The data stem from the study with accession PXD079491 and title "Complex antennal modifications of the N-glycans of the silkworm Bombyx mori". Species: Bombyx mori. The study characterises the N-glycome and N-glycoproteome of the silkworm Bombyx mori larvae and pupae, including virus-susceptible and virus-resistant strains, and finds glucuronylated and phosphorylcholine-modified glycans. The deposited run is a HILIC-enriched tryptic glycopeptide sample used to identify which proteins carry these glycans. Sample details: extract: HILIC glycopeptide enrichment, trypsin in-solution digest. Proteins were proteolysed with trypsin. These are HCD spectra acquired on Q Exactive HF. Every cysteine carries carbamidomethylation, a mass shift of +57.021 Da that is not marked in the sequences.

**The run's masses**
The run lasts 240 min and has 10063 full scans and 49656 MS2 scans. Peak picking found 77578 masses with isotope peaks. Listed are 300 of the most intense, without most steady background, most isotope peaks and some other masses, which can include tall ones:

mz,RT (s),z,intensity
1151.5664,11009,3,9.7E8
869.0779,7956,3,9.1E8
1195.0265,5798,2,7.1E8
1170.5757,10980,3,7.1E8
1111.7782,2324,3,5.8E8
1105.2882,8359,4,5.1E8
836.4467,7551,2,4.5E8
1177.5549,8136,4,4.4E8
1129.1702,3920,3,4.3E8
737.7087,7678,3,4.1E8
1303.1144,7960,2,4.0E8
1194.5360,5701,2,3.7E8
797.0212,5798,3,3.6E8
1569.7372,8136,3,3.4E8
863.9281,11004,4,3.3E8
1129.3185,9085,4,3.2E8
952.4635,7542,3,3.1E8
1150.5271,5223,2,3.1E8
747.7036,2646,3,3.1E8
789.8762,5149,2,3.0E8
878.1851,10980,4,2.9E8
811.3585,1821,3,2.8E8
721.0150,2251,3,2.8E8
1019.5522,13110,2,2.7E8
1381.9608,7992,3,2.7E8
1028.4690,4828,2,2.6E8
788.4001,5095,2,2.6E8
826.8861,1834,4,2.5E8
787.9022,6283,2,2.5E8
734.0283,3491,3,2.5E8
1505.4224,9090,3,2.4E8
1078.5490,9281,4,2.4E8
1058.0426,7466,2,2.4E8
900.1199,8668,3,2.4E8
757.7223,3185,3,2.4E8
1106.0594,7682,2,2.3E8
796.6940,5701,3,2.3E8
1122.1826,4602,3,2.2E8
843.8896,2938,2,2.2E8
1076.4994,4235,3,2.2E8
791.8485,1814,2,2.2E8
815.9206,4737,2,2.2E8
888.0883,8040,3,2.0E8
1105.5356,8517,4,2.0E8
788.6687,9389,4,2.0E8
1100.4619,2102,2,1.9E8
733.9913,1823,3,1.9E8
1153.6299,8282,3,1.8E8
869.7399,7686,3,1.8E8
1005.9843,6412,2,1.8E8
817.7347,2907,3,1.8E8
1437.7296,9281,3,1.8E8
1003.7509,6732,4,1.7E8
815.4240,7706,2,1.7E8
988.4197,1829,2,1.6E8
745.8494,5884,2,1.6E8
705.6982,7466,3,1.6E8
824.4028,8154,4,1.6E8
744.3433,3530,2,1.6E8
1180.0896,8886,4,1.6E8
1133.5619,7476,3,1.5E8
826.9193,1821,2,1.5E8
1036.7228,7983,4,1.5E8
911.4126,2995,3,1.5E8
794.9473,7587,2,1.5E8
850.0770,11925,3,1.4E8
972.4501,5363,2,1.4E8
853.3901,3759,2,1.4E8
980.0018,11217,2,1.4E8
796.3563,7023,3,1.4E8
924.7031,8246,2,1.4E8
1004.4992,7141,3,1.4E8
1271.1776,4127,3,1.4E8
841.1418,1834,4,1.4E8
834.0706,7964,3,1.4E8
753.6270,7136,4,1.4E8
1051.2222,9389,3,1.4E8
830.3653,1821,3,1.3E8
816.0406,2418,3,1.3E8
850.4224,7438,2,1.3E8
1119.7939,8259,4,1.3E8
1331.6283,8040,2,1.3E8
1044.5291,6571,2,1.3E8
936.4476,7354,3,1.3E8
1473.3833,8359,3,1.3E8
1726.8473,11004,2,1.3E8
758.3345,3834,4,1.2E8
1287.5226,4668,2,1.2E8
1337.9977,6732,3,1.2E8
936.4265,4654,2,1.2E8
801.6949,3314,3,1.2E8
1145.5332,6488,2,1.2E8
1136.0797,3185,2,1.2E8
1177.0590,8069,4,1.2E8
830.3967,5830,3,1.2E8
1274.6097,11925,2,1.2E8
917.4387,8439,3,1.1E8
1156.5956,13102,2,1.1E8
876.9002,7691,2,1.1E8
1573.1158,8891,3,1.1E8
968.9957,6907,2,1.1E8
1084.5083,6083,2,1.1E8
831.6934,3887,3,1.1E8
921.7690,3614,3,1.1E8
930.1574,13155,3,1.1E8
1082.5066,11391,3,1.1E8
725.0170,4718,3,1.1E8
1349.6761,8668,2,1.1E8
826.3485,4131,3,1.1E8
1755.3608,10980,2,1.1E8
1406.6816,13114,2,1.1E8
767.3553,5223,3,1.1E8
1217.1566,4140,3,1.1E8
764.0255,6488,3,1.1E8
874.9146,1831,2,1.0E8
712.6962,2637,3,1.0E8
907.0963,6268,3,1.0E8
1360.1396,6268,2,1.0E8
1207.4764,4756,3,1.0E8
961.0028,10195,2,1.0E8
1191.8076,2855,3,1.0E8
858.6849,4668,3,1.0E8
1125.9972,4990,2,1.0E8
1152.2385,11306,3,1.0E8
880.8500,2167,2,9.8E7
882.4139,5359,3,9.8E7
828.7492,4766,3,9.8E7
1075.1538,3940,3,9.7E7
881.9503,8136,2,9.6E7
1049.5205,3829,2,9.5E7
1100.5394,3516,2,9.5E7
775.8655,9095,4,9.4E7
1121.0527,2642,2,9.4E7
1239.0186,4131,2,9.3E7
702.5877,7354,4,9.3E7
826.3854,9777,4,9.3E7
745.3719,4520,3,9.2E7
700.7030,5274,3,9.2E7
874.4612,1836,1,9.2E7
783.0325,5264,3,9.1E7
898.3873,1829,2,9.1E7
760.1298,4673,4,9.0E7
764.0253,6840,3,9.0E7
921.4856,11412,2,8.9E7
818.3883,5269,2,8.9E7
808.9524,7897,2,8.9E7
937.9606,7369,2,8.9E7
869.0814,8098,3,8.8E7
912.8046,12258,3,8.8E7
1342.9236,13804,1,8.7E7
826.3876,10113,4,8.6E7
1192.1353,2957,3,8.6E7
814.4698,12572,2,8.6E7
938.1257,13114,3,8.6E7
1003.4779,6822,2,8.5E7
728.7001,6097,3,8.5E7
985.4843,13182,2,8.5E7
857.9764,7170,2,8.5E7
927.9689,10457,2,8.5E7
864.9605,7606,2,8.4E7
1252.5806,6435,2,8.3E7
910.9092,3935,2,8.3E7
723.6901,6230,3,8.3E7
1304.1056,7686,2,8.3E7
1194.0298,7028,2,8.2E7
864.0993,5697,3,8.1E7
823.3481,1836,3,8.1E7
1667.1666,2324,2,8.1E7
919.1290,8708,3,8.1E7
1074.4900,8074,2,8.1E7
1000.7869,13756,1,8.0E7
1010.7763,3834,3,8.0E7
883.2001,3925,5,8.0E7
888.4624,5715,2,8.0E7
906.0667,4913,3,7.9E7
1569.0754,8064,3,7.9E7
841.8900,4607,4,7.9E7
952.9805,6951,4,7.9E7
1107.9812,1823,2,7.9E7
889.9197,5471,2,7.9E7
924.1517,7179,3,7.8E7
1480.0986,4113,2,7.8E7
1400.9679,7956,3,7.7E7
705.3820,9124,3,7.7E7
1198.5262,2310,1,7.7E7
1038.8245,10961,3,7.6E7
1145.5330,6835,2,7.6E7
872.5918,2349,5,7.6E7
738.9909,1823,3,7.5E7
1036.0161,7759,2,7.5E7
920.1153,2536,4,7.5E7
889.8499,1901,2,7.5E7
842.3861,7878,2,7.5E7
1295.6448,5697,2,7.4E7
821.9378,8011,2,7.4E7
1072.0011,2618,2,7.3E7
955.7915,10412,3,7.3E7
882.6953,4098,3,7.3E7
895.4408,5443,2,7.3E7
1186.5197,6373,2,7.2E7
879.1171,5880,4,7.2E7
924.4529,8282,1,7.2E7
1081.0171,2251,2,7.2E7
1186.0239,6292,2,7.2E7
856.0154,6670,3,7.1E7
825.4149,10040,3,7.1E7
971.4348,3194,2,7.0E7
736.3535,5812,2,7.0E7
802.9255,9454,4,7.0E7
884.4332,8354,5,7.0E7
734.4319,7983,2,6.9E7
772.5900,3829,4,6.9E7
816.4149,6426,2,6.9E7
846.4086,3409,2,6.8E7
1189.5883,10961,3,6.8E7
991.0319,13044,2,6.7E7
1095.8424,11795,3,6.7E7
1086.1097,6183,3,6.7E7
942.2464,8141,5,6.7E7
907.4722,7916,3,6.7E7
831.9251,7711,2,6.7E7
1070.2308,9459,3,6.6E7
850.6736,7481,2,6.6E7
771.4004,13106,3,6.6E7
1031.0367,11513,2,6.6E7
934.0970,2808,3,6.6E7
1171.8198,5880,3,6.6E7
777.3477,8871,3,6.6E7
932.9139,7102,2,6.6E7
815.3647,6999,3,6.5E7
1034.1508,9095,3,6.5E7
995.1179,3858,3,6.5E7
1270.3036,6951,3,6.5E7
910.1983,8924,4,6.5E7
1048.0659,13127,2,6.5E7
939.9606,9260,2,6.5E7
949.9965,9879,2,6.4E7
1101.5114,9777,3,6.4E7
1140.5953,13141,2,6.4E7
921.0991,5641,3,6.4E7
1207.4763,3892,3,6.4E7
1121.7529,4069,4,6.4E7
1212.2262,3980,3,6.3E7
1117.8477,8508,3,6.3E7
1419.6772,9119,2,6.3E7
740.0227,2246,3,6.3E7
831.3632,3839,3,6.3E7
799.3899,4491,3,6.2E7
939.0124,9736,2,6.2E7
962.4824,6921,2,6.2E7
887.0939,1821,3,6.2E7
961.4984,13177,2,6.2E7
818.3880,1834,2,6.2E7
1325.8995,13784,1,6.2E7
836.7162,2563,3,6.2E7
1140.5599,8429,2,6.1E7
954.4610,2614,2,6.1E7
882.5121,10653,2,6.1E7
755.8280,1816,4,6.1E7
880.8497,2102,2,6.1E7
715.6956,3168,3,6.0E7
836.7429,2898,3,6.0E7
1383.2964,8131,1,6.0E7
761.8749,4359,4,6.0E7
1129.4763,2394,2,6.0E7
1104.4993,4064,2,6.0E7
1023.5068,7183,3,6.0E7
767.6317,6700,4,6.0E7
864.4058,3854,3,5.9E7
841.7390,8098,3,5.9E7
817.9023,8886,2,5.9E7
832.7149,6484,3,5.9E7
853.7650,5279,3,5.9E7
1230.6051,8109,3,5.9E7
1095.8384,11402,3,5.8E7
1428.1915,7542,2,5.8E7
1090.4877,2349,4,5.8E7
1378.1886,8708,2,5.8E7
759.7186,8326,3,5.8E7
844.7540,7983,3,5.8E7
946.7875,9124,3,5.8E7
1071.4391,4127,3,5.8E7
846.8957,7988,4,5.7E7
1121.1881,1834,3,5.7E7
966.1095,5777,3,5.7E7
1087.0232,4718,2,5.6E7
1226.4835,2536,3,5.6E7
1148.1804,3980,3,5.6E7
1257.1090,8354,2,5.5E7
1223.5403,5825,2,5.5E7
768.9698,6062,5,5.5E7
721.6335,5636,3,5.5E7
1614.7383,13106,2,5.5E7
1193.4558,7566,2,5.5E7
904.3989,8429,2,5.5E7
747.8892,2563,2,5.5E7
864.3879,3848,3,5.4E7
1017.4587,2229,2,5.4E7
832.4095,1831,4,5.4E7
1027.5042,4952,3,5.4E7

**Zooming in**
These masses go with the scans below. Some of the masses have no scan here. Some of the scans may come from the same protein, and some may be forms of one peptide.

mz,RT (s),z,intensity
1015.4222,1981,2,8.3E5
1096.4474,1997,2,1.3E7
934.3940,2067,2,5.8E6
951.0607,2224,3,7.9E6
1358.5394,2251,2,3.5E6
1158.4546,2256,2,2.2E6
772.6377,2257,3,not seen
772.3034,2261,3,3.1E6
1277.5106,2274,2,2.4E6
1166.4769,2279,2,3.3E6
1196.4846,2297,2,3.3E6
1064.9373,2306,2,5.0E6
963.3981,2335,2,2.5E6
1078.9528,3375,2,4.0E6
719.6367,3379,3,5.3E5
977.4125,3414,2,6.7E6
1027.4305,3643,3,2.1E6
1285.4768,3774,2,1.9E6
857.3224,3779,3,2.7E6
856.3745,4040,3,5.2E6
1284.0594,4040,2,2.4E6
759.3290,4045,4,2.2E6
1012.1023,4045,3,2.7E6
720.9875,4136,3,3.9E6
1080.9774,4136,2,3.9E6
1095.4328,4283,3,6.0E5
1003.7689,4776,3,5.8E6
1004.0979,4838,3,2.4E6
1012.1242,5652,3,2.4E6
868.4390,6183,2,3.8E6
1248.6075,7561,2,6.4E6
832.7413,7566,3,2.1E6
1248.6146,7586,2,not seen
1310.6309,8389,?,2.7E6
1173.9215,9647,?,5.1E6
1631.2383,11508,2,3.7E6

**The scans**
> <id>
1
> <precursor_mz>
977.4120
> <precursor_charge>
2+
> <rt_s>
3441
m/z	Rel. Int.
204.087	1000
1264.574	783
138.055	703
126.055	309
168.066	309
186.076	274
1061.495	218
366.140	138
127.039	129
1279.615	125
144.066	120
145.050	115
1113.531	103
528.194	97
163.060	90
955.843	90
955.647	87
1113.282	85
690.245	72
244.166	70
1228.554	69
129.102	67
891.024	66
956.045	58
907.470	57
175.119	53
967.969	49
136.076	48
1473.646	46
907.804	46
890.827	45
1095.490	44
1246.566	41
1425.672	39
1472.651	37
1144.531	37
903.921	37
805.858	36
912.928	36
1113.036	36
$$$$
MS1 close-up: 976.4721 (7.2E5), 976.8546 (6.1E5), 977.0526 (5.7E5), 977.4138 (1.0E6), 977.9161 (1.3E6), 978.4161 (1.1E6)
Interpreted peaks: none made
Hits: unassigned

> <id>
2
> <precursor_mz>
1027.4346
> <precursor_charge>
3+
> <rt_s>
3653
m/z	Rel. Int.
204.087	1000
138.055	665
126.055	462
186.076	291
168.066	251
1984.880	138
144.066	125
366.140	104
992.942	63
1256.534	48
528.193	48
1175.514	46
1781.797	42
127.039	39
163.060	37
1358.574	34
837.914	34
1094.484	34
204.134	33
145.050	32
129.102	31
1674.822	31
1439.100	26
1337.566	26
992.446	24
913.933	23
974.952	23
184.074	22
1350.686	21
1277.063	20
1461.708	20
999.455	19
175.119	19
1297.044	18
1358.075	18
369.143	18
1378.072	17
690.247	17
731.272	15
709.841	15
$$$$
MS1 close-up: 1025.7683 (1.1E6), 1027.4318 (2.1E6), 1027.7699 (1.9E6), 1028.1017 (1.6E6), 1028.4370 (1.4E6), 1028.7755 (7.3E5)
Interpreted peaks: none made
Hits: none found

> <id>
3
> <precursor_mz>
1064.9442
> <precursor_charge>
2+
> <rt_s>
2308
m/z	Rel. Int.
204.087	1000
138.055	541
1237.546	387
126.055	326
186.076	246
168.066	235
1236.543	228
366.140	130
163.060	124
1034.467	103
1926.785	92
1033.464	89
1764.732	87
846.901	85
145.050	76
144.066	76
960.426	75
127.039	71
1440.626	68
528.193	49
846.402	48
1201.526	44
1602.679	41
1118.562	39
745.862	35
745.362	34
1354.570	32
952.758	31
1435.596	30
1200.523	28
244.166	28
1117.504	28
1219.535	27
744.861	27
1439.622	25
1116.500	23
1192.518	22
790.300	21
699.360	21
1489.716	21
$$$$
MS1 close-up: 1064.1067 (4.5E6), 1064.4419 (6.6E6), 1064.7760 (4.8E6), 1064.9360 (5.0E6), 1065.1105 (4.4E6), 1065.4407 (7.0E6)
Interpreted peaks: none made
Hits: none found

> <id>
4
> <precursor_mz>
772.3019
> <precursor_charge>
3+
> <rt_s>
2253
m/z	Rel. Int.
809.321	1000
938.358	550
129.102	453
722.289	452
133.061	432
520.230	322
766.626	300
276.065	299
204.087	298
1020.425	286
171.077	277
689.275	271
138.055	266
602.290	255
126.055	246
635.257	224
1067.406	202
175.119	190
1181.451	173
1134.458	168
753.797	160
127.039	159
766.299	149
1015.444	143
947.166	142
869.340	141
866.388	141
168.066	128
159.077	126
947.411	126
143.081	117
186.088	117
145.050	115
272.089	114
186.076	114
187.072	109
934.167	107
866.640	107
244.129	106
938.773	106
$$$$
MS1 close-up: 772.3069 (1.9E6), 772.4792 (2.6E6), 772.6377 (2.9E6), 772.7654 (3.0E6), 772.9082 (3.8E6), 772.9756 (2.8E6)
Interpreted peaks: 175.119 -> y1; 520.230 -> y4; 635.257 -> y5; 722.289 -> y6; 809.321 -> y7; 938.358 -> y8; 1067.406 -> y9; 1181.451 -> y10; 869.340 -> y15++; 1020.425 -> y18++; 276.065 -> b2; 1134.458 -> b10; 689.275 -> b12++; 753.797 -> b13++; 766.299 -> precursor-H2O+++; 766.626 -> precursor-NH3+++; 159.077 -> int GE-CO; 186.088 -> int AN; 187.072 -> int GE
Hits:
  DCSSKPLCGENEESSDCANR (confidence 99%)
Protein: Zonadhesin-like (A0A8R2R4Q9)

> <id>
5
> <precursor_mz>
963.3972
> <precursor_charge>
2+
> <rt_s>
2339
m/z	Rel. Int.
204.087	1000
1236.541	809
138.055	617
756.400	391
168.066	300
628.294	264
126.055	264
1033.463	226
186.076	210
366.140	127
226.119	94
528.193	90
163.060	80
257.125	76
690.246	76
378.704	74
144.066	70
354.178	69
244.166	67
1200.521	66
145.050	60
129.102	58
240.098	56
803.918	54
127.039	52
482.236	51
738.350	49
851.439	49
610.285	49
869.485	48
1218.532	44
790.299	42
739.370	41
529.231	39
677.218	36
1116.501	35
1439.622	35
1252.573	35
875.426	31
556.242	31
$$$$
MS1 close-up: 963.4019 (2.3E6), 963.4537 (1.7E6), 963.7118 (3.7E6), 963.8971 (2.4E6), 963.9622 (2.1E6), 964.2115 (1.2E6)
Interpreted peaks: 244.166 -> y2; 677.218 -> b6; 790.299 -> b7; 129.102 -> y1-H2O; 138.055 -> HexNAc fragment oxonium; 144.066 -> HexNAc fragment oxonium; 168.066 -> HexNAc-2H2O oxonium; 186.076 -> HexNAc-H2O oxonium; 204.087 -> HexNAc oxonium; 366.140 -> HexHexNAc oxonium; 528.193 -> Hex2HexNAc oxonium; 1033.463 -> Y0; 1236.541 -> Y1; 1439.622 -> Y2
Hits:
  N[Glycan:HexNAc2Hex3]DTDACIPK (confidence 90%)
Protein: Zonadhesin-like (A0A8R2R4Q9)

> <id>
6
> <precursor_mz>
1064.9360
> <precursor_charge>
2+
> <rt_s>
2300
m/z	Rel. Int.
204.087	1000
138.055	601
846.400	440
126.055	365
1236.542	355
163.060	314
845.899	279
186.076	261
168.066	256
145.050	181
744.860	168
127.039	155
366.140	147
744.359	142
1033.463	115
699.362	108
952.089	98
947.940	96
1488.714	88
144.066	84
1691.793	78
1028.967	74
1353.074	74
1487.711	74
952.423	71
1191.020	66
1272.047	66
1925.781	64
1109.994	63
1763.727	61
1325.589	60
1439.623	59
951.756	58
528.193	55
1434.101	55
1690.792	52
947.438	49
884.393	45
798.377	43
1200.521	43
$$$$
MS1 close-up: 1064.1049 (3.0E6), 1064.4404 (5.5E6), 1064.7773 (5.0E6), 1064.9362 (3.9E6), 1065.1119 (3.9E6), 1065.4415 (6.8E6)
Interpreted peaks: none made
Hits: unknown

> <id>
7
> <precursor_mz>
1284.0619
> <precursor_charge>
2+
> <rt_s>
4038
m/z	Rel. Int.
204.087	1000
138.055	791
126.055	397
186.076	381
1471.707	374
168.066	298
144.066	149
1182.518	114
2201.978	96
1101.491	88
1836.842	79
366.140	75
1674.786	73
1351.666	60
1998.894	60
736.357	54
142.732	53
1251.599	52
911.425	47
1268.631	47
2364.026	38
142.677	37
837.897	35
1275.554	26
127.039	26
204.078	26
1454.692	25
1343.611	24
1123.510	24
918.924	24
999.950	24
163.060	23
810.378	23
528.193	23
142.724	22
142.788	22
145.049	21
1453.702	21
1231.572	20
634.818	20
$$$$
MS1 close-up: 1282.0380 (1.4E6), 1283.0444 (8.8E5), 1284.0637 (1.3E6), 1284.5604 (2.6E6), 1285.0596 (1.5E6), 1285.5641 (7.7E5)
Interpreted peaks: 810.378 -> b6; 911.425 -> b7; 138.055 -> HexNAc fragment oxonium; 144.066 -> HexNAc fragment oxonium; 168.066 -> HexNAc-2H2O oxonium; 186.076 -> HexNAc-H2O oxonium; 204.087 -> HexNAc oxonium; 366.140 -> HexHexNAc oxonium; 528.193 -> Hex2HexNAc oxonium; 634.818 -> Y0++; 736.357 -> Y1++; 837.897 -> Y2++; 918.924 -> Y3++; 999.950 -> Y4++; 1268.631 -> Y0; 1471.707 -> Y1; 1674.786 -> Y2; 1836.842 -> Y3; 1998.894 -> Y4
Hits:
  DRDFYITPN[Glycan:HexNAc4Hex3]K (confidence 90%)
Protein: Zonadhesin-like (A0A8R2R4Q9)

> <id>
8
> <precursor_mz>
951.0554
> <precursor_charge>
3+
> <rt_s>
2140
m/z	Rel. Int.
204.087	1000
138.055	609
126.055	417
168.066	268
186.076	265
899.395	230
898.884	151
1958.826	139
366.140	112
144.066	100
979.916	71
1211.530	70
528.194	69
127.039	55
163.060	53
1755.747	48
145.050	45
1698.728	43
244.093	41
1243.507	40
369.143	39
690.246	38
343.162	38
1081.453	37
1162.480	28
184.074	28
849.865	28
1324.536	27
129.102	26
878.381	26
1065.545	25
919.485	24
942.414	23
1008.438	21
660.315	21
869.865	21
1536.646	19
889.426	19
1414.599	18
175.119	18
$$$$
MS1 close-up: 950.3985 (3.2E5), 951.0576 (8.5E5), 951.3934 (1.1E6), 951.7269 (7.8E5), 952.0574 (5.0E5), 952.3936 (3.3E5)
Interpreted peaks: 660.315 -> y6; 889.426 -> y8; 244.093 -> b2; 343.162 -> b3; 129.102 -> y1-H2O; 138.055 -> HexNAc fragment oxonium; 144.066 -> HexNAc fragment oxonium; 168.066 -> HexNAc-2H2O oxonium; 186.076 -> HexNAc-H2O oxonium; 204.087 -> HexNAc oxonium; 366.140 -> HexHexNAc oxonium; 528.194 -> Hex2HexNAc oxonium; 878.381 -> Y0++; 979.916 -> Y1++; 1081.453 -> Y2++; 1162.480 -> Y3++; 1243.507 -> Y4++; 1324.536 -> Y5++; 1755.747 -> Y0; 1958.826 -> Y1
Hits:
  NEVYSN[Glycan:HexNAc3Hex3]CTQAQCGPK (confidence 90%)
Protein: Zonadhesin-like (A0A8R2R4Q9)

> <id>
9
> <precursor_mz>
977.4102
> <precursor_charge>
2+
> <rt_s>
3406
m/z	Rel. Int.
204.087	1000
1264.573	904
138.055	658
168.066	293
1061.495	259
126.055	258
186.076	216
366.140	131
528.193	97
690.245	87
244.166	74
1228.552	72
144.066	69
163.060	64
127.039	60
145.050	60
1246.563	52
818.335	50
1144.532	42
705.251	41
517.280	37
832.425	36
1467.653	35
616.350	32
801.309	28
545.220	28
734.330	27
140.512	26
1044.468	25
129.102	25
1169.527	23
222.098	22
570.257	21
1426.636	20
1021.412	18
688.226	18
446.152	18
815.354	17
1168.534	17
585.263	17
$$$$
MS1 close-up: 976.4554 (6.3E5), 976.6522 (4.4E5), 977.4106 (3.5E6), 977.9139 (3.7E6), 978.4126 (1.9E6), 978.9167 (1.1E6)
Interpreted peaks: 244.166 -> y2; 517.280 -> y4; 616.350 -> y5; 832.425 -> y7; 446.152 -> b4; 545.220 -> b5; 705.251 -> b6; 818.335 -> b7; 129.102 -> y1-H2O; 688.226 -> b6-NH3; 801.309 -> b7-NH3; 138.055 -> HexNAc fragment oxonium; 144.066 -> HexNAc fragment oxonium; 168.066 -> HexNAc-2H2O oxonium; 186.076 -> HexNAc-H2O oxonium; 204.087 -> HexNAc oxonium; 366.140 -> HexHexNAc oxonium; 528.193 -> Hex2HexNAc oxonium; 734.330 -> Y2++; 815.354 -> Y3++; 1061.495 -> Y0; 1264.573 -> Y1; 1467.653 -> Y2
Hits:
  N[Glycan:HexNAc2Hex3]DTDVCIPK (confidence 90%)
Protein: Zonadhesin-like (A0A8R2R4Q9)

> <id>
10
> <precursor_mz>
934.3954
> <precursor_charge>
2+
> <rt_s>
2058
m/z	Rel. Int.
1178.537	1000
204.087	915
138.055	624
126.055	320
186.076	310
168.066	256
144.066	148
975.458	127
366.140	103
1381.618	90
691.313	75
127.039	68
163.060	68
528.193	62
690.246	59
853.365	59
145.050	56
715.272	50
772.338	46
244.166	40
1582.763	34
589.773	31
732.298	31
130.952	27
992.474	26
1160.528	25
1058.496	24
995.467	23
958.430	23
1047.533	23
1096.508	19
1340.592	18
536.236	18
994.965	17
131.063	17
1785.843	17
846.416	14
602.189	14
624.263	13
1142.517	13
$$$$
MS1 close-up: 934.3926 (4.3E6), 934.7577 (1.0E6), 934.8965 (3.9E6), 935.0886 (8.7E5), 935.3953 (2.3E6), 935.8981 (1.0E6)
Interpreted peaks: none made
Hits: no peptide assigned

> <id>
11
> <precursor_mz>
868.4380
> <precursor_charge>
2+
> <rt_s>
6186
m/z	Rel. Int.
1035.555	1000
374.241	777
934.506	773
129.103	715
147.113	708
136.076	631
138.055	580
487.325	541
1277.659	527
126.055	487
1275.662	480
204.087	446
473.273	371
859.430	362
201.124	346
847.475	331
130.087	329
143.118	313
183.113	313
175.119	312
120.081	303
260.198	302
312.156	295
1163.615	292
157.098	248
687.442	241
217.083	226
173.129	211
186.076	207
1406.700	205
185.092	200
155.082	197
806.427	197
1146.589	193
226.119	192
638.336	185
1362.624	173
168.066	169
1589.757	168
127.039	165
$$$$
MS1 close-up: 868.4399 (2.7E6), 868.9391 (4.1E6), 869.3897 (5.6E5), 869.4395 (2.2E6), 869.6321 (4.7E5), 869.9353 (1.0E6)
Interpreted peaks: 147.113 -> y1; 260.198 -> y2; 374.241 -> y3; 487.325 -> y4; 687.442 -> y6; 847.475 -> y7; 934.506 -> y8; 1035.555 -> y9; 1163.615 -> y10; 1277.659 -> y11; 1406.700 -> y12; 201.124 -> b2; 1362.624 -> b12; 1589.757 -> b14; 129.103 -> y1-H2O; 130.087 -> y1-NH3; 1146.589 -> y10-NH3; 183.113 -> b2-H2O; 312.156 -> b3-H2O; 173.129 -> a2; 859.430 -> precursor-H2O++; 217.083 -> int SE
Hits:
  LSEENQTSCSIINIK (confidence 99%)
Protein: Zonadhesin-like (A0A8R2R4Q9)

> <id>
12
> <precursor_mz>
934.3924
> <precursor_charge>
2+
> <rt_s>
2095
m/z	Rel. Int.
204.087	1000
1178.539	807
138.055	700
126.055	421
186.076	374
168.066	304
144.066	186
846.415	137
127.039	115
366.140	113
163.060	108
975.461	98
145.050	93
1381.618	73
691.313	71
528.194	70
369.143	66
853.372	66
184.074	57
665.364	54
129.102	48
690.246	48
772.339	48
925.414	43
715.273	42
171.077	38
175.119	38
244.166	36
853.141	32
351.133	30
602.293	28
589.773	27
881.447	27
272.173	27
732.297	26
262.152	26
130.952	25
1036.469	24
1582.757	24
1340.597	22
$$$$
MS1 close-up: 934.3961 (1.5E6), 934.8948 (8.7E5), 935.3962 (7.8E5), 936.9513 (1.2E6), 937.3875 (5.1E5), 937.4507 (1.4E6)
Interpreted peaks: none made
Hits: no peptide assigned

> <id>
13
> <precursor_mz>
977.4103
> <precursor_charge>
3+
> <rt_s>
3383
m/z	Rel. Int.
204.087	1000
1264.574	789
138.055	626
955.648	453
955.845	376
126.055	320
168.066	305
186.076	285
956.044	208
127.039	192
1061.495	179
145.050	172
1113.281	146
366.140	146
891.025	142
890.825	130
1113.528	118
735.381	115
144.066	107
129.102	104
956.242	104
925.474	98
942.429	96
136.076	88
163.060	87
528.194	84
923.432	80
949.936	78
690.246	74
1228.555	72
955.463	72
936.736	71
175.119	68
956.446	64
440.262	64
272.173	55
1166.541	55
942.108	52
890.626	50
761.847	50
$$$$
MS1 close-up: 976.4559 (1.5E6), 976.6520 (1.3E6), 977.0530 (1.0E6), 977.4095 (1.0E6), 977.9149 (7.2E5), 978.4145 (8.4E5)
Interpreted peaks: none made
Hits: unidentified

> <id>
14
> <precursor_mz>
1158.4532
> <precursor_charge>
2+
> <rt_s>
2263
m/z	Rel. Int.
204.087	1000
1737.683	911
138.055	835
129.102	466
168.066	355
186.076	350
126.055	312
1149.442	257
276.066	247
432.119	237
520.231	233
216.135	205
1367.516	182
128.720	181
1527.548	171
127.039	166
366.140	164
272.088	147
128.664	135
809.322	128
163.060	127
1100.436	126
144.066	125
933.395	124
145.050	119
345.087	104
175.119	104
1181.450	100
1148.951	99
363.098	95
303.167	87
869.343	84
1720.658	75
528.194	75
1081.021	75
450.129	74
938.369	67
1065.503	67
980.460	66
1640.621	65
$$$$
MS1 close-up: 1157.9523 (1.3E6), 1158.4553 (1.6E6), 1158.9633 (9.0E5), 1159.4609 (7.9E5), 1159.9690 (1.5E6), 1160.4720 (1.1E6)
Interpreted peaks: 175.119 -> y1; 520.231 -> y4; 809.322 -> y7; 938.369 -> y8; 1181.450 -> y10; 1367.516 -> y12; 1527.548 -> y13; 1640.621 -> y14; 1737.683 -> y15; 869.343 -> y15++; 933.395 -> y16++; 1100.436 -> y19++; 276.066 -> b2; 363.098 -> b3; 450.129 -> b4; 1720.658 -> y15-NH3; 345.087 -> b3-H2O; 432.119 -> b4-H2O; 1148.951 -> precursor-H2O++; 1149.442 -> precursor-NH3++; 216.135 -> int SK; 303.167 -> int SSK
Hits:
  DCSSKPLCGENEESSDCANR selected as M+1 (confidence 99%)
Protein: Zonadhesin-like (A0A8R2R4Q9)

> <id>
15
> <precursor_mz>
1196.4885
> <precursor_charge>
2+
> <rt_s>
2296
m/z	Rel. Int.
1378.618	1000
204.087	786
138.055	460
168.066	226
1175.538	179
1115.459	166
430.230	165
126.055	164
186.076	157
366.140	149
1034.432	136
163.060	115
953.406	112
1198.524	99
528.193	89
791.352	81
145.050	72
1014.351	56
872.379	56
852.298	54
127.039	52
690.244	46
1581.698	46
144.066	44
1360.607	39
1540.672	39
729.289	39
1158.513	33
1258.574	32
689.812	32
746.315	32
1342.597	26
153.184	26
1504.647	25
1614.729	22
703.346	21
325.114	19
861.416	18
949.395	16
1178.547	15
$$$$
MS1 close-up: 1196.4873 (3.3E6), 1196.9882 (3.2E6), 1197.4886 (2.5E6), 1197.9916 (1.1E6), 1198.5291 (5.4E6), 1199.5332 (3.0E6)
Interpreted peaks: 430.230 -> y4; 703.346 -> y6; 861.416 -> y8; 746.315 -> b7; 729.289 -> b7-NH3; 138.055 -> HexNAc fragment oxonium; 144.066 -> HexNAc fragment oxonium; 168.066 -> HexNAc-2H2O oxonium; 186.076 -> HexNAc-H2O oxonium; 204.087 -> HexNAc oxonium; 366.140 -> HexHexNAc oxonium; 528.193 -> Hex2HexNAc oxonium; 689.812 -> Y1++; 791.352 -> Y2++; 872.379 -> Y3++; 953.406 -> Y4++; 1034.432 -> Y5++; 1175.538 -> Y0; 1378.618 -> Y1; 1581.698 -> Y2
Hits:
  AEN[Glycan:HexNAc2Hex5]GTCIPGEK (confidence 90%)
Protein: Zonadhesin-like (A0A8R2R4Q9)

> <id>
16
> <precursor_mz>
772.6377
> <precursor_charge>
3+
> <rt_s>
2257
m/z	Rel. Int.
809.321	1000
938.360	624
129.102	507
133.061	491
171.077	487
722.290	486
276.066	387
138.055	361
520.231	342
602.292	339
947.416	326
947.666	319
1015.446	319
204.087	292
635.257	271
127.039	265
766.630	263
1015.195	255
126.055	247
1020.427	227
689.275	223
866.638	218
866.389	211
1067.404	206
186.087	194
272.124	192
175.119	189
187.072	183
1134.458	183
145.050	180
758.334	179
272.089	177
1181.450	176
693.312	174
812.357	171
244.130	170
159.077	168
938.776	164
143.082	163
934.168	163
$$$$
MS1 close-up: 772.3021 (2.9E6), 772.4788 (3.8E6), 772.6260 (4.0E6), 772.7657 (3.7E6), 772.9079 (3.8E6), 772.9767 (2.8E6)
Interpreted peaks: 175.119 -> y1; 520.231 -> y4; 635.257 -> y5; 722.290 -> y6; 809.321 -> y7; 938.360 -> y8; 1067.404 -> y9; 1181.450 -> y10; 1020.427 -> y18++; 276.066 -> b2; 1134.458 -> b10; 689.275 -> b12++; 766.630 -> precursor-NH3+++
Hits:
  DCSSKPLCGENEESSDCANR selected as M+1 (confidence 90%)
Protein: Zonadhesin-like (A0A8R2R4Q9)

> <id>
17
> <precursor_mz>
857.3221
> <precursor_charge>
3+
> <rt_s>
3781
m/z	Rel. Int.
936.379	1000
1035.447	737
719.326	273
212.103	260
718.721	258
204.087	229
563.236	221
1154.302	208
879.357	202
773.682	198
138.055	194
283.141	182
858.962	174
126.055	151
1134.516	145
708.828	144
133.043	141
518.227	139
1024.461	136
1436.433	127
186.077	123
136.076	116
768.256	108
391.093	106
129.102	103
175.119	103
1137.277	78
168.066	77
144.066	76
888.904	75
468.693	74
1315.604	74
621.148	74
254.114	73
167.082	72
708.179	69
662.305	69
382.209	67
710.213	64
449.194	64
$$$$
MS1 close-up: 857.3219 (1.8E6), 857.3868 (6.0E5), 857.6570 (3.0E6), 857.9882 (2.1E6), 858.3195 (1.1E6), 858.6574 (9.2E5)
Interpreted peaks: 175.119 -> y1; 449.194 -> y3; 563.236 -> y4; 662.305 -> y5; 719.326 -> y6; 879.357 -> y7; 936.379 -> y8; 468.693 -> y8++; 1035.447 -> y9; 518.227 -> y9++; 1134.516 -> y10; 708.828 -> y13++; 391.093 -> b3; 621.148 -> b5; 708.179 -> b6; 1154.302 -> b10; 1436.433 -> b13; 1137.277 -> b10-NH3; 212.103 -> int PN; 283.141 -> int PNA; 382.209 -> int PNAV; 133.043 -> C(cam) immonium
Hits:
  DDCDDSCNGDPNAVVGCGVNCNR (confidence 99%)
Protein: Zonadhesin-like (A0A8R2R4Q9)

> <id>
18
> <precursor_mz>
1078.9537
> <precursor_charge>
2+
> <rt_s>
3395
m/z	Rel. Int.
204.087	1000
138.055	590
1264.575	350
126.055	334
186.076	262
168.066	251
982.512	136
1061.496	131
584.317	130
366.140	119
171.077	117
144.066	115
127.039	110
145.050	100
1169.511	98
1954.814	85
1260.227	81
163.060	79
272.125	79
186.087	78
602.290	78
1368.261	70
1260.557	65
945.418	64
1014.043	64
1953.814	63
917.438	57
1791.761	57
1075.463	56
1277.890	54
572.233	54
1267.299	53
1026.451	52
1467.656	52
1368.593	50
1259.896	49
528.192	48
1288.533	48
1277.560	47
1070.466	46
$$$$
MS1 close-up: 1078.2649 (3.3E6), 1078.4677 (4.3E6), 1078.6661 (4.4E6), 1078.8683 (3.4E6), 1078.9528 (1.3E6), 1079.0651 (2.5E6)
Interpreted peaks: none made
Hits: none found

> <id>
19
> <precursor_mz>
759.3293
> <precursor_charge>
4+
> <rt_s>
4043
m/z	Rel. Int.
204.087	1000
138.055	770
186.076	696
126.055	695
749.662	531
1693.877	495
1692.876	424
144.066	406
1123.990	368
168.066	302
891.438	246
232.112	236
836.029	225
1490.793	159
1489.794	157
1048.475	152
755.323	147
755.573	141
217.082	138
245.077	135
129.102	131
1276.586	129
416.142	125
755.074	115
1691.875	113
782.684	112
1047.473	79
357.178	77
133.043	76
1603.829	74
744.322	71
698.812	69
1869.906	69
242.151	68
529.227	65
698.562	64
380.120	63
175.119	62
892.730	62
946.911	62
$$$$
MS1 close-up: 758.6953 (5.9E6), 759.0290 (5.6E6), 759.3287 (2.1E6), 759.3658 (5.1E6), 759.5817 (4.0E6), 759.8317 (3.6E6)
Interpreted peaks: 175.119 -> y1; 891.438 -> y7; 946.911 -> y15++; 1123.990 -> y18++; 749.662 -> y18+++; 782.684 -> y19+++; 836.029 -> y20+++; 892.730 -> y22+++; 245.077 -> b2; 416.142 -> b4; 529.227 -> b5; 1276.586 -> y10-NH3; 217.082 -> a2; 755.074 -> precursor-NH3++++; 133.043 -> C(cam) immonium; 755.323 -> precursor-NH3++++ isotope; 755.573 -> precursor-NH3++++ 2nd isotope
Hits:
  DENGLCVPEQSCHQSCNKPNEVYNR (confidence 90%)
Protein: Zonadhesin-like (A0A8R2R4Q9)

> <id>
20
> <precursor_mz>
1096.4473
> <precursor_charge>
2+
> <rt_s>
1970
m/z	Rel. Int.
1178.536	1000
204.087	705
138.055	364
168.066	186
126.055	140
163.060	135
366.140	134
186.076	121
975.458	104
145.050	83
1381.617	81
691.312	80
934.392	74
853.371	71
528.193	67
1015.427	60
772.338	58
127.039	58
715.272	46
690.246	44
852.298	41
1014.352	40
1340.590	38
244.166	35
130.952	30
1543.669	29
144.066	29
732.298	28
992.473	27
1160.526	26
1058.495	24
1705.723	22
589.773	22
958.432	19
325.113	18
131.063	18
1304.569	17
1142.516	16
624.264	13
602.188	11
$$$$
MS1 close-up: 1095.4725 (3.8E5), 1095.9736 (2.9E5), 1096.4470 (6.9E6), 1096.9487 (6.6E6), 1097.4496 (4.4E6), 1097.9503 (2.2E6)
Interpreted peaks: none made
Hits: no peptide assigned

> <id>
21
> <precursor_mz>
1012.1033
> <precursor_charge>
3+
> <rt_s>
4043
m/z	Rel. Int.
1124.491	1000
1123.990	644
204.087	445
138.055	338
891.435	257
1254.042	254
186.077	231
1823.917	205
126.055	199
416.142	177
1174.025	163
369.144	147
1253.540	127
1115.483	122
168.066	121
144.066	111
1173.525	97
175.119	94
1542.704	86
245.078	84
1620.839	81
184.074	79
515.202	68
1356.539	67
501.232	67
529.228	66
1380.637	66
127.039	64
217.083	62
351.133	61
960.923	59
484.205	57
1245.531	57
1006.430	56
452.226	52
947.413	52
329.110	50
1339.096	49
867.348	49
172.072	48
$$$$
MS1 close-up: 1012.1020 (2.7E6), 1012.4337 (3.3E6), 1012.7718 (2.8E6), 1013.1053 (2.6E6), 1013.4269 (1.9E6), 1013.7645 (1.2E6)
Same neutral mass as scan 19, in a different charge state and at about the same time. Recurring here: scan 19's b2, b4, b5, y1, y7 and y18++.
Interpreted peaks: 175.119 -> y1; 452.226 -> y3; 891.435 -> y7; 1380.637 -> y11; 1123.990 -> y18++; 1173.525 -> y19++; 1253.540 -> y20++; 245.078 -> b2; 416.142 -> b4; 529.228 -> b5; 1115.483 -> y18-NH3++; 217.083 -> a2; 501.232 -> a5; 1006.430 -> precursor-NH3+++; 1124.491 -> y18++ isotope; 1174.025 -> y19++ isotope; 1254.042 -> y20++ isotope
Hits:
  DENGLCVPEQSCHQSCNKPNEVYNR (confidence 90%)
Protein: Zonadhesin-like (A0A8R2R4Q9)

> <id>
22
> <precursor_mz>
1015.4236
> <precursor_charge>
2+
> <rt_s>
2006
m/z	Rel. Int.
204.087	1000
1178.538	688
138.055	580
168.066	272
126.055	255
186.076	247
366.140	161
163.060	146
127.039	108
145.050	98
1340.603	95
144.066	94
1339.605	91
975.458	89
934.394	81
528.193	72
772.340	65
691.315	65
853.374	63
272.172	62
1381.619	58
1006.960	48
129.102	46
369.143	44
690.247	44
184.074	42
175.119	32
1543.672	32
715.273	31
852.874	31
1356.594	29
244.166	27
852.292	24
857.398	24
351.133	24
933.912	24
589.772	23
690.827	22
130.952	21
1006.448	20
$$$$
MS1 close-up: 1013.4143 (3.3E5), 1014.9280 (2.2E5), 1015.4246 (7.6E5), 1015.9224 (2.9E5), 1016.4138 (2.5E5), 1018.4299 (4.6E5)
Interpreted peaks: none made
Hits: none found

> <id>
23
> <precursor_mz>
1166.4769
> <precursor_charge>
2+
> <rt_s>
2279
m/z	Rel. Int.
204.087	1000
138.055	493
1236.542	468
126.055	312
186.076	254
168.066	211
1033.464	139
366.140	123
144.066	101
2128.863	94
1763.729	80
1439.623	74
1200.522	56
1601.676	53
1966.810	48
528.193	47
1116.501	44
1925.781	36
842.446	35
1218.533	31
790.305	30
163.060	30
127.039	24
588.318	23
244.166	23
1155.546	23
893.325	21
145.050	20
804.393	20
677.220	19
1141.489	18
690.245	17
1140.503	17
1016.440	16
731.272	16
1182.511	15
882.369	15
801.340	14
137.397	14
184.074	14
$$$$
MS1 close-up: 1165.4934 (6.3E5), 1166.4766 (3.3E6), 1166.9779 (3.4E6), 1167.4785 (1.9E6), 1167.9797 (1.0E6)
Interpreted peaks: 244.166 -> y2; 588.318 -> y5; 804.393 -> y7; 677.220 -> b6; 790.305 -> b7; 138.055 -> HexNAc fragment oxonium; 144.066 -> HexNAc fragment oxonium; 168.066 -> HexNAc-2H2O oxonium; 186.076 -> HexNAc-H2O oxonium; 204.087 -> HexNAc oxonium; 366.140 -> HexHexNAc oxonium; 528.193 -> Hex2HexNAc oxonium; 801.340 -> Y3++; 882.369 -> Y4++; 1033.464 -> Y0; 1236.542 -> Y1; 1439.623 -> Y2; 1601.676 -> Y3; 1763.729 -> Y4; 1925.781 -> Y5
Hits:
  N[Glycan:HexNAc4Hex3]DTDACIPK (confidence 90%)
Protein: Zonadhesin-like (A0A8R2R4Q9)

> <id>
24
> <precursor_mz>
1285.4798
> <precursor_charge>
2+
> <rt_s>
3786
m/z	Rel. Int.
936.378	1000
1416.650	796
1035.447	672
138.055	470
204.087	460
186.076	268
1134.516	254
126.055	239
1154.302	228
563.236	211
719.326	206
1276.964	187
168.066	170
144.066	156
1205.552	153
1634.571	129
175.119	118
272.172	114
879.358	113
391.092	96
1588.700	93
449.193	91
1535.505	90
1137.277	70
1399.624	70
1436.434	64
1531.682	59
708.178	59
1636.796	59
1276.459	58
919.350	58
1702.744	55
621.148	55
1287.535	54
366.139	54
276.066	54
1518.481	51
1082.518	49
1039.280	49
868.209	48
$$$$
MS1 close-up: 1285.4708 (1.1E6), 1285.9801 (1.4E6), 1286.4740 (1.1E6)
The same neutral mass as scan 17, in a different charge state and at about the same time. The peaks in common include scan 17's y1, y3, y4, y6, y7, y8, y9 and y10.
Interpreted peaks: 175.119 -> y1; 449.193 -> y3; 563.236 -> y4; 719.326 -> y6; 879.358 -> y7; 936.378 -> y8; 1035.447 -> y9; 1134.516 -> y10; 1205.552 -> y11; 1416.650 -> y13; 1531.682 -> y14; 1588.700 -> y15; 1702.744 -> y16; 391.092 -> b3; 621.148 -> b5; 708.178 -> b6; 868.209 -> b7; 1039.280 -> b9; 1154.302 -> b10; 1436.434 -> b13; 1535.505 -> b14; 1634.571 -> b15; 919.350 -> y8-NH3; 1399.624 -> y13-NH3; 1137.277 -> b10-NH3; 1518.481 -> b14-NH3; 1276.459 -> precursor-H2O++; 1276.964 -> precursor-NH3++; 276.066 -> int DC
Hits:
  DDCDDSCNGDPNAVVGCGVNCNR (confidence 99%)
Protein: Zonadhesin-like (A0A8R2R4Q9)

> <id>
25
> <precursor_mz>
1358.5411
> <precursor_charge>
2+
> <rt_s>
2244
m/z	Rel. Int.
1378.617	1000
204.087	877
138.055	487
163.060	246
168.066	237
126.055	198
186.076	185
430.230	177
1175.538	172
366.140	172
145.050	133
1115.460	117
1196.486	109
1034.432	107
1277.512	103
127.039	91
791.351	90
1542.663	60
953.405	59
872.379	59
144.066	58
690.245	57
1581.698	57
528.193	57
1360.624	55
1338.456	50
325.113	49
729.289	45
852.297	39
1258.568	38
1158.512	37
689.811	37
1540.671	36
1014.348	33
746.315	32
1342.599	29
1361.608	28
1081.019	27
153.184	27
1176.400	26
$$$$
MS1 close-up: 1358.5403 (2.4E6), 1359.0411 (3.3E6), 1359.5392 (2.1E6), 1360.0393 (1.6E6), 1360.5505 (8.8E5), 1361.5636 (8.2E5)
Interpreted peaks: none made
Hits: unidentified

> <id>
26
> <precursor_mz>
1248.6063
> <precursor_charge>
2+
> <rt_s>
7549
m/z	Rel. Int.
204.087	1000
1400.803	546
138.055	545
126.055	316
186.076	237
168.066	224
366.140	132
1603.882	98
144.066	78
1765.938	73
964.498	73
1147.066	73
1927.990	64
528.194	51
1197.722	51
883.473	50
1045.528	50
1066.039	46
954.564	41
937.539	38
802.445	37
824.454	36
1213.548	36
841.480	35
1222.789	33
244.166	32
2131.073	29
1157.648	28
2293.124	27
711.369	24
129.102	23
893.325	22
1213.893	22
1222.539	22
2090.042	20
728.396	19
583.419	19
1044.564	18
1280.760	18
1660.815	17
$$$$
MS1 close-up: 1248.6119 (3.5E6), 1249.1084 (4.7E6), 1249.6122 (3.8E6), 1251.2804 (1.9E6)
Interpreted peaks: 244.166 -> y2; 583.419 -> y5; 728.396 -> b8; 841.480 -> b9; 954.564 -> b10; 129.102 -> y1-H2O; 711.369 -> b8-NH3; 824.454 -> b9-NH3; 937.539 -> b10-NH3; 138.055 -> HexNAc fragment oxonium; 144.066 -> HexNAc fragment oxonium; 168.066 -> HexNAc-2H2O oxonium; 186.076 -> HexNAc-H2O oxonium; 204.087 -> HexNAc oxonium; 366.140 -> HexHexNAc oxonium; 528.194 -> Hex2HexNAc oxonium; 802.445 -> Y2++; 883.473 -> Y3++; 964.498 -> Y4++; 1045.528 -> Y5++; 1197.722 -> Y0; 1400.803 -> Y1; 1603.882 -> Y2; 1765.938 -> Y3; 1927.990 -> Y4; 2090.042 -> Y5
Hits:
  GGN[Glycan:HexNAc4Hex3]SSLVILLPK (confidence 90%)
Protein: Zonadhesin-like (A0A8R2R4Q9)

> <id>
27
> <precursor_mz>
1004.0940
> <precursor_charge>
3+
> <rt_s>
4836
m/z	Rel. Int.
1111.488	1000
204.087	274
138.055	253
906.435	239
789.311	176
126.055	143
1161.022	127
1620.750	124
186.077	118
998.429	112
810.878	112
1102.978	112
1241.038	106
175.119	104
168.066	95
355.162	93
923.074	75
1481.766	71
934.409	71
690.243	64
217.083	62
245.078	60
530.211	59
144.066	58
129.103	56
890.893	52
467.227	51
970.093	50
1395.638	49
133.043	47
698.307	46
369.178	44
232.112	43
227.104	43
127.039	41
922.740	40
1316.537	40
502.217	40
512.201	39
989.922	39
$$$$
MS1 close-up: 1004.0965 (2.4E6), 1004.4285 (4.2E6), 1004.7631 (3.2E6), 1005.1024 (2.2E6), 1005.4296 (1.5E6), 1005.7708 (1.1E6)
Interpreted peaks: 175.119 -> y1; 467.227 -> y3; 906.435 -> y7; 1395.638 -> y11; 1620.750 -> y13; 810.878 -> y13++; 890.893 -> y14++; 934.409 -> y15++; 1111.488 -> y18++; 1161.022 -> y19++; 1241.038 -> y20++; 922.740 -> y23+++; 245.078 -> b2; 530.211 -> b5; 690.243 -> b6; 789.311 -> b7; 989.922 -> y16-NH3++; 1102.978 -> y18-NH3++; 512.201 -> b5-H2O; 217.083 -> a2; 502.217 -> a5; 227.104 -> int PE; 355.162 -> int PEQ; 133.043 -> C(cam) immonium; 923.074 -> y23+++ isotope
Hits:
  DEN[Deamidated]GLCVPEQSCPQSCNKPNEVYER (confidence 95%)
Protein: Zonadhesin-like (A0A8R2R4Q9)

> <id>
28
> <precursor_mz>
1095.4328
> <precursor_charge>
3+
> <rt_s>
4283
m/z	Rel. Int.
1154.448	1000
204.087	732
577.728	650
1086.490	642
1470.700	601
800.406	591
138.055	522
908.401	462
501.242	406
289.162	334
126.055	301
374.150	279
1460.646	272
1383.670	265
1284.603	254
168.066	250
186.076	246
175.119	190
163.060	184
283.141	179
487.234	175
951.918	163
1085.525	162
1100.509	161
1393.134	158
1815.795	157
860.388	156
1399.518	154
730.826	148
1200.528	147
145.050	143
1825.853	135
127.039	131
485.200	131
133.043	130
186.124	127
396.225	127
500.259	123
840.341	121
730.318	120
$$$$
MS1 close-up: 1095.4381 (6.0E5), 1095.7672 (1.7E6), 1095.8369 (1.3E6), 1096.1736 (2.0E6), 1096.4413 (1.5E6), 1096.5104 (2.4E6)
Interpreted peaks: 175.119 -> y1; 289.162 -> y2; 840.341 -> y7; 1154.448 -> y10; 577.728 -> y10++; 1399.518 -> y25++; 374.150 -> b3; 487.234 -> b4; 186.124 -> a2; 283.141 -> int QPG; 133.043 -> C(cam) immonium
Hits:
  NVCIPQDQCPSCGGDENAQPGCGNYCGNR (confidence 60%)
Protein: Zonadhesin-like (A0A8R2R4Q9), if the peptide is right

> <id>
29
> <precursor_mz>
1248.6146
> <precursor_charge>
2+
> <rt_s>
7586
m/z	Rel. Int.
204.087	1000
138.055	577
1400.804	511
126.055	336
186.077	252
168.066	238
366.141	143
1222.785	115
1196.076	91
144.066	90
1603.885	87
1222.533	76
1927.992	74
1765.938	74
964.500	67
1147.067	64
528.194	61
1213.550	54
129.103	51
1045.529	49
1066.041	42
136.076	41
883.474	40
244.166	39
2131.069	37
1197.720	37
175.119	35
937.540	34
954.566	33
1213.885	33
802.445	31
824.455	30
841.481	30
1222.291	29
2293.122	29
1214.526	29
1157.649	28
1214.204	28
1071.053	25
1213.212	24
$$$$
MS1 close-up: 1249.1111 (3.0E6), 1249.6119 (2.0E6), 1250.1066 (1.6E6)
Interpreted peaks: none made
Hits: none found

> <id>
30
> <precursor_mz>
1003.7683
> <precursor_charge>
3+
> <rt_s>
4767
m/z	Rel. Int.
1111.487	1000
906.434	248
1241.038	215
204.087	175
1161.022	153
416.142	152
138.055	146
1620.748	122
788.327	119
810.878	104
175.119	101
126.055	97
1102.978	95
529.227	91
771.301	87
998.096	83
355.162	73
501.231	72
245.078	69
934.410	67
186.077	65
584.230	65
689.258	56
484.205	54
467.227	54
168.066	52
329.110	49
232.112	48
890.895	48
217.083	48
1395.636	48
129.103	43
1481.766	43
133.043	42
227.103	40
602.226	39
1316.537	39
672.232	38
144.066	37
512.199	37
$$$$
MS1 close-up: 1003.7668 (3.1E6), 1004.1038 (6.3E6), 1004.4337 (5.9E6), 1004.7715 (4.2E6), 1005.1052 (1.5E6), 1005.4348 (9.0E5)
Against scan 27, this peptide measures about 0.98 Da lighter. The peaks in common include scan 27's y11, y13, y13++, y14++, y15++, y18++, y19++ and y20++. Shifted by that mass: that scan's b5 to 529.227, b6 to 689.258, b7 to 788.327.
Interpreted peaks: 175.119 -> y1; 467.227 -> y3; 906.434 -> y7; 1395.636 -> y11; 1620.748 -> y13; 810.878 -> y13++; 890.895 -> y14++; 934.410 -> y15++; 1111.487 -> y18++; 1161.022 -> y19++; 1241.038 -> y20++; 245.078 -> b2; 416.142 -> b4; 529.227 -> b5; 689.258 -> b6; 788.327 -> b7; 1102.978 -> y18-NH3++; 512.199 -> b5-NH3; 672.232 -> b6-NH3; 771.301 -> b7-NH3; 217.083 -> a2; 501.231 -> a5; 998.096 -> precursor-NH3+++; 227.103 -> int PE; 355.162 -> int PEQ; 602.226 -> int PEQSC; 133.043 -> C(cam) immonium
Hits:
  DENGLCVPEQSCPQSCNKPNEVYER (confidence 99%)
Protein: Zonadhesin-like (A0A8R2R4Q9)

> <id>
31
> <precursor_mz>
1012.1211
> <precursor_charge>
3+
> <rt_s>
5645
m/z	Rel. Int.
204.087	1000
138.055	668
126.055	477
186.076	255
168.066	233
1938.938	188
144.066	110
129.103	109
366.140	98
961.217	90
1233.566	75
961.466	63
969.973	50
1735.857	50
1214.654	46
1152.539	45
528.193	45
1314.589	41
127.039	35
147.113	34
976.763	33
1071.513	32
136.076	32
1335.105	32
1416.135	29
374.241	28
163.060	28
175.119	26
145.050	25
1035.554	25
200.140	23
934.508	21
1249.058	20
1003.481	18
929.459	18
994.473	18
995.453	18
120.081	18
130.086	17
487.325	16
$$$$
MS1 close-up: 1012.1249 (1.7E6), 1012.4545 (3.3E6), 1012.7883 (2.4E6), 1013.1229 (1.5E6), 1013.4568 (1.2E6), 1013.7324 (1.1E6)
Interpreted peaks: 147.113 -> y1; 374.241 -> y3; 487.325 -> y4; 934.508 -> y8; 1035.554 -> y9; 129.103 -> y1-H2O; 130.086 -> y1-NH3; 138.055 -> HexNAc fragment oxonium; 144.066 -> HexNAc fragment oxonium; 168.066 -> HexNAc-2H2O oxonium; 186.076 -> HexNAc-H2O oxonium; 204.087 -> HexNAc oxonium; 366.140 -> HexHexNAc oxonium; 528.193 -> Hex2HexNAc oxonium; 969.973 -> Y1++; 1071.513 -> Y2++; 1152.539 -> Y3++; 1233.566 -> Y4++; 1314.589 -> Y5++; 1735.857 -> Y0; 1938.938 -> Y1
Hits:
  LSEEN[Glycan:HexNAc4Hex3]QTSCSIINIK (confidence 90%)
Protein: Zonadhesin-like (A0A8R2R4Q9)

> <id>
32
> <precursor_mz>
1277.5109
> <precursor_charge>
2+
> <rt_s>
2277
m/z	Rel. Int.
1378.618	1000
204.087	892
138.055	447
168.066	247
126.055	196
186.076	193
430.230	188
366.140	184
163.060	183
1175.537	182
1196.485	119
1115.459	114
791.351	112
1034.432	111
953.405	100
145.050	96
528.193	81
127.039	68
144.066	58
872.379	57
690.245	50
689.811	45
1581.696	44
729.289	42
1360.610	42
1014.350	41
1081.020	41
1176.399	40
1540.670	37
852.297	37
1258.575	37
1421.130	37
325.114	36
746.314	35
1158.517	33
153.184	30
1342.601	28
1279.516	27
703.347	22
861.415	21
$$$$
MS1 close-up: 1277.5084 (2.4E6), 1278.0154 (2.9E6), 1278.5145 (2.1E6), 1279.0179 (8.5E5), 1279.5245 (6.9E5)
Interpreted peaks: 430.230 -> y4; 703.347 -> y6; 861.415 -> y8; 746.314 -> b7; 729.289 -> b7-NH3; 138.055 -> HexNAc fragment oxonium; 144.066 -> HexNAc fragment oxonium; 168.066 -> HexNAc-2H2O oxonium; 186.076 -> HexNAc-H2O oxonium; 204.087 -> HexNAc oxonium; 366.140 -> HexHexNAc oxonium; 528.193 -> Hex2HexNAc oxonium; 689.811 -> Y1++; 791.351 -> Y2++; 872.379 -> Y3++; 953.405 -> Y4++; 1034.432 -> Y5++; 1175.537 -> Y0; 1378.618 -> Y1; 1581.696 -> Y2
Hits:
  AEN[Glycan:HexNAc2Hex6]GTCIPGEK (confidence 90%)
Protein: Zonadhesin-like (A0A8R2R4Q9)

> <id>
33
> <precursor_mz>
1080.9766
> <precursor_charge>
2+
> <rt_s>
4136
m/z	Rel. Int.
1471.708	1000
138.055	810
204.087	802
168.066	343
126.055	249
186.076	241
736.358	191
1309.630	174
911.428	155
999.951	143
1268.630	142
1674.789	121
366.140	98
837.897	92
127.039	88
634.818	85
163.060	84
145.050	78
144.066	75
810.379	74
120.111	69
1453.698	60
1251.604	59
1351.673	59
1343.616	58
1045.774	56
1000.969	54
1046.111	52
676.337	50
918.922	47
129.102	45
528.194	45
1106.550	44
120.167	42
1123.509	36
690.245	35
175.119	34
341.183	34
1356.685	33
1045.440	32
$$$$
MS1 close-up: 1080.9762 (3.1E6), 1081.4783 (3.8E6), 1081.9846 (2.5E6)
Interpreted peaks: 810.379 -> b6; 911.428 -> b7; 129.102 -> y1-H2O; 341.183 -> y3-NH3; 138.055 -> HexNAc fragment oxonium; 144.066 -> HexNAc fragment oxonium; 168.066 -> HexNAc-2H2O oxonium; 186.076 -> HexNAc-H2O oxonium; 204.087 -> HexNAc oxonium; 366.140 -> HexHexNAc oxonium; 528.194 -> Hex2HexNAc oxonium; 634.818 -> Y0++; 736.358 -> Y1++; 837.897 -> Y2++; 918.922 -> Y3++; 999.951 -> Y4++; 1268.630 -> Y0; 1471.708 -> Y1; 1674.789 -> Y2
Hits:
  DRDFYITPN[Glycan:HexNAc2Hex3]K (confidence 90%)
Protein: Zonadhesin-like (A0A8R2R4Q9)

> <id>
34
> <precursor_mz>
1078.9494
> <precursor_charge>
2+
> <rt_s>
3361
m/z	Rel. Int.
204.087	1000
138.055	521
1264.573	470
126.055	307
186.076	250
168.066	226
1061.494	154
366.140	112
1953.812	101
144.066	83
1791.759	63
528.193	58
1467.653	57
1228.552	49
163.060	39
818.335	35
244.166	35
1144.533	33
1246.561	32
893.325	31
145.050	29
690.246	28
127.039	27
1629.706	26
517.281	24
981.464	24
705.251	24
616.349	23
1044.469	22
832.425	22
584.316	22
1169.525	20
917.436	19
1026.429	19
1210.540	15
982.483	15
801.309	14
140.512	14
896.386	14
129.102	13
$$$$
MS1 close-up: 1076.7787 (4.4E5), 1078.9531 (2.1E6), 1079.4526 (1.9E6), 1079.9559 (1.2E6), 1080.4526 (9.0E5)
Interpreted peaks: 244.166 -> y2; 517.281 -> y4; 616.349 -> y5; 832.425 -> y7; 705.251 -> b6; 818.335 -> b7; 129.102 -> y1-H2O; 801.309 -> b7-NH3; 138.055 -> HexNAc fragment oxonium; 144.066 -> HexNAc fragment oxonium; 168.066 -> HexNAc-2H2O oxonium; 186.076 -> HexNAc-H2O oxonium; 204.087 -> HexNAc oxonium; 366.140 -> HexHexNAc oxonium; 528.193 -> Hex2HexNAc oxonium; 896.386 -> Y4++; 1061.494 -> Y0; 1264.573 -> Y1; 1467.653 -> Y2; 1629.706 -> Y3; 1791.759 -> Y4; 1953.812 -> Y5
Hits:
  N[Glycan:HexNAc3Hex3]DTDVCIPK (confidence 90%)
Protein: Zonadhesin-like (A0A8R2R4Q9)

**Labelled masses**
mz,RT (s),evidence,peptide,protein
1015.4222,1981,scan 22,unknown,-
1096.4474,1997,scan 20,unknown,-
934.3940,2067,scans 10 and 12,unknown,-
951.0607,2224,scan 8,NEVYSN[Glycan:HexNAc3Hex3]CTQAQCGPK,Zonadhesin-like (A0A8R2R4Q9)
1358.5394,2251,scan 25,unknown,-
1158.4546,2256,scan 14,DCSSKPLCGENEESSDCANR selected as M+1,Zonadhesin-like (A0A8R2R4Q9)
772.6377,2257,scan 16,DCSSKPLCGENEESSDCANR selected as M+1,Zonadhesin-like (A0A8R2R4Q9)
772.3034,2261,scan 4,DCSSKPLCGENEESSDCANR,Zonadhesin-like (A0A8R2R4Q9)
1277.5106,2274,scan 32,AEN[Glycan:HexNAc2Hex6]GTCIPGEK,Zonadhesin-like (A0A8R2R4Q9)
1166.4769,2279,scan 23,N[Glycan:HexNAc4Hex3]DTDACIPK,Zonadhesin-like (A0A8R2R4Q9)
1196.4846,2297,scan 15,AEN[Glycan:HexNAc2Hex5]GTCIPGEK,Zonadhesin-like (A0A8R2R4Q9)
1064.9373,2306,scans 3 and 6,unknown,-
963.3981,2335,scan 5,N[Glycan:HexNAc2Hex3]DTDACIPK,Zonadhesin-like (A0A8R2R4Q9)
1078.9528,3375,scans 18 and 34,N[Glycan:HexNAc3Hex3]DTDVCIPK,Zonadhesin-like (A0A8R2R4Q9)
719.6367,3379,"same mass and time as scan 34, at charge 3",N[Glycan:HexNAc3Hex3]DTDVCIPK,Zonadhesin-like (A0A8R2R4Q9)
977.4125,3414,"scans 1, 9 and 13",N[Glycan:HexNAc2Hex3]DTDVCIPK,Zonadhesin-like (A0A8R2R4Q9)
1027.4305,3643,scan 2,unknown,-
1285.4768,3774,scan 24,DDCDDSCNGDPNAVVGCGVNCNR,Zonadhesin-like (A0A8R2R4Q9)
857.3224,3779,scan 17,DDCDDSCNGDPNAVVGCGVNCNR,Zonadhesin-like (A0A8R2R4Q9)
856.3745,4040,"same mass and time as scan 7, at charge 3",DRDFYITPN[Glycan:HexNAc4Hex3]K,Zonadhesin-like (A0A8R2R4Q9)
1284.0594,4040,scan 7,DRDFYITPN[Glycan:HexNAc4Hex3]K,Zonadhesin-like (A0A8R2R4Q9)
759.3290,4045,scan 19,DENGLCVPEQSCHQSCNKPNEVYNR,Zonadhesin-like (A0A8R2R4Q9)
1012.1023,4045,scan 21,DENGLCVPEQSCHQSCNKPNEVYNR,Zonadhesin-like (A0A8R2R4Q9)
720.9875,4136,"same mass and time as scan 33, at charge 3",DRDFYITPN[Glycan:HexNAc2Hex3]K,Zonadhesin-like (A0A8R2R4Q9)
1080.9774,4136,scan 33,DRDFYITPN[Glycan:HexNAc2Hex3]K,Zonadhesin-like (A0A8R2R4Q9)
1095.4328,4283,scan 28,NVCIPQDQCPSCGGDENAQPGCGNYCGNR (uncertain),"Zonadhesin-like (A0A8R2R4Q9), if the peptide is right"
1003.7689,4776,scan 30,DENGLCVPEQSCPQSCNKPNEVYER,Zonadhesin-like (A0A8R2R4Q9)
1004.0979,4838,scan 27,DEN[Deamidated]GLCVPEQSCPQSCNKPNEVYER,Zonadhesin-like (A0A8R2R4Q9)
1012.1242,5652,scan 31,LSEEN[Glycan:HexNAc4Hex3]QTSCSIINIK,Zonadhesin-like (A0A8R2R4Q9)
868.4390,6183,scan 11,LSEENQTSCSIINIK,Zonadhesin-like (A0A8R2R4Q9)
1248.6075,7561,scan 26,GGN[Glycan:HexNAc4Hex3]SSLVILLPK,Zonadhesin-like (A0A8R2R4Q9)
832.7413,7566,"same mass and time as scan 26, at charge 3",GGN[Glycan:HexNAc4Hex3]SSLVILLPK,Zonadhesin-like (A0A8R2R4Q9)
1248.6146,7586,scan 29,unknown,-
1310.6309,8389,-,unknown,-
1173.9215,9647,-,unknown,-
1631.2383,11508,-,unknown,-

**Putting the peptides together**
- Scans 4, 5, 7, 8, 9, 11, 14, 15, 16, 17, 19, 21, 23, 24, 26, 27, 30, 31, 32, 33 and 34: 11 peptides of Zonadhesin-like (A0A8R2R4Q9). These scans cover residues 749-757, 940-964, 1038-1052, 1205-1224, 1258-1280, 1329-1343, 1375-1385, 1740-1764, 2382-2390, 3778-3787 and 3819-3830 of its 3973 residues. Scan 28 may belong here too.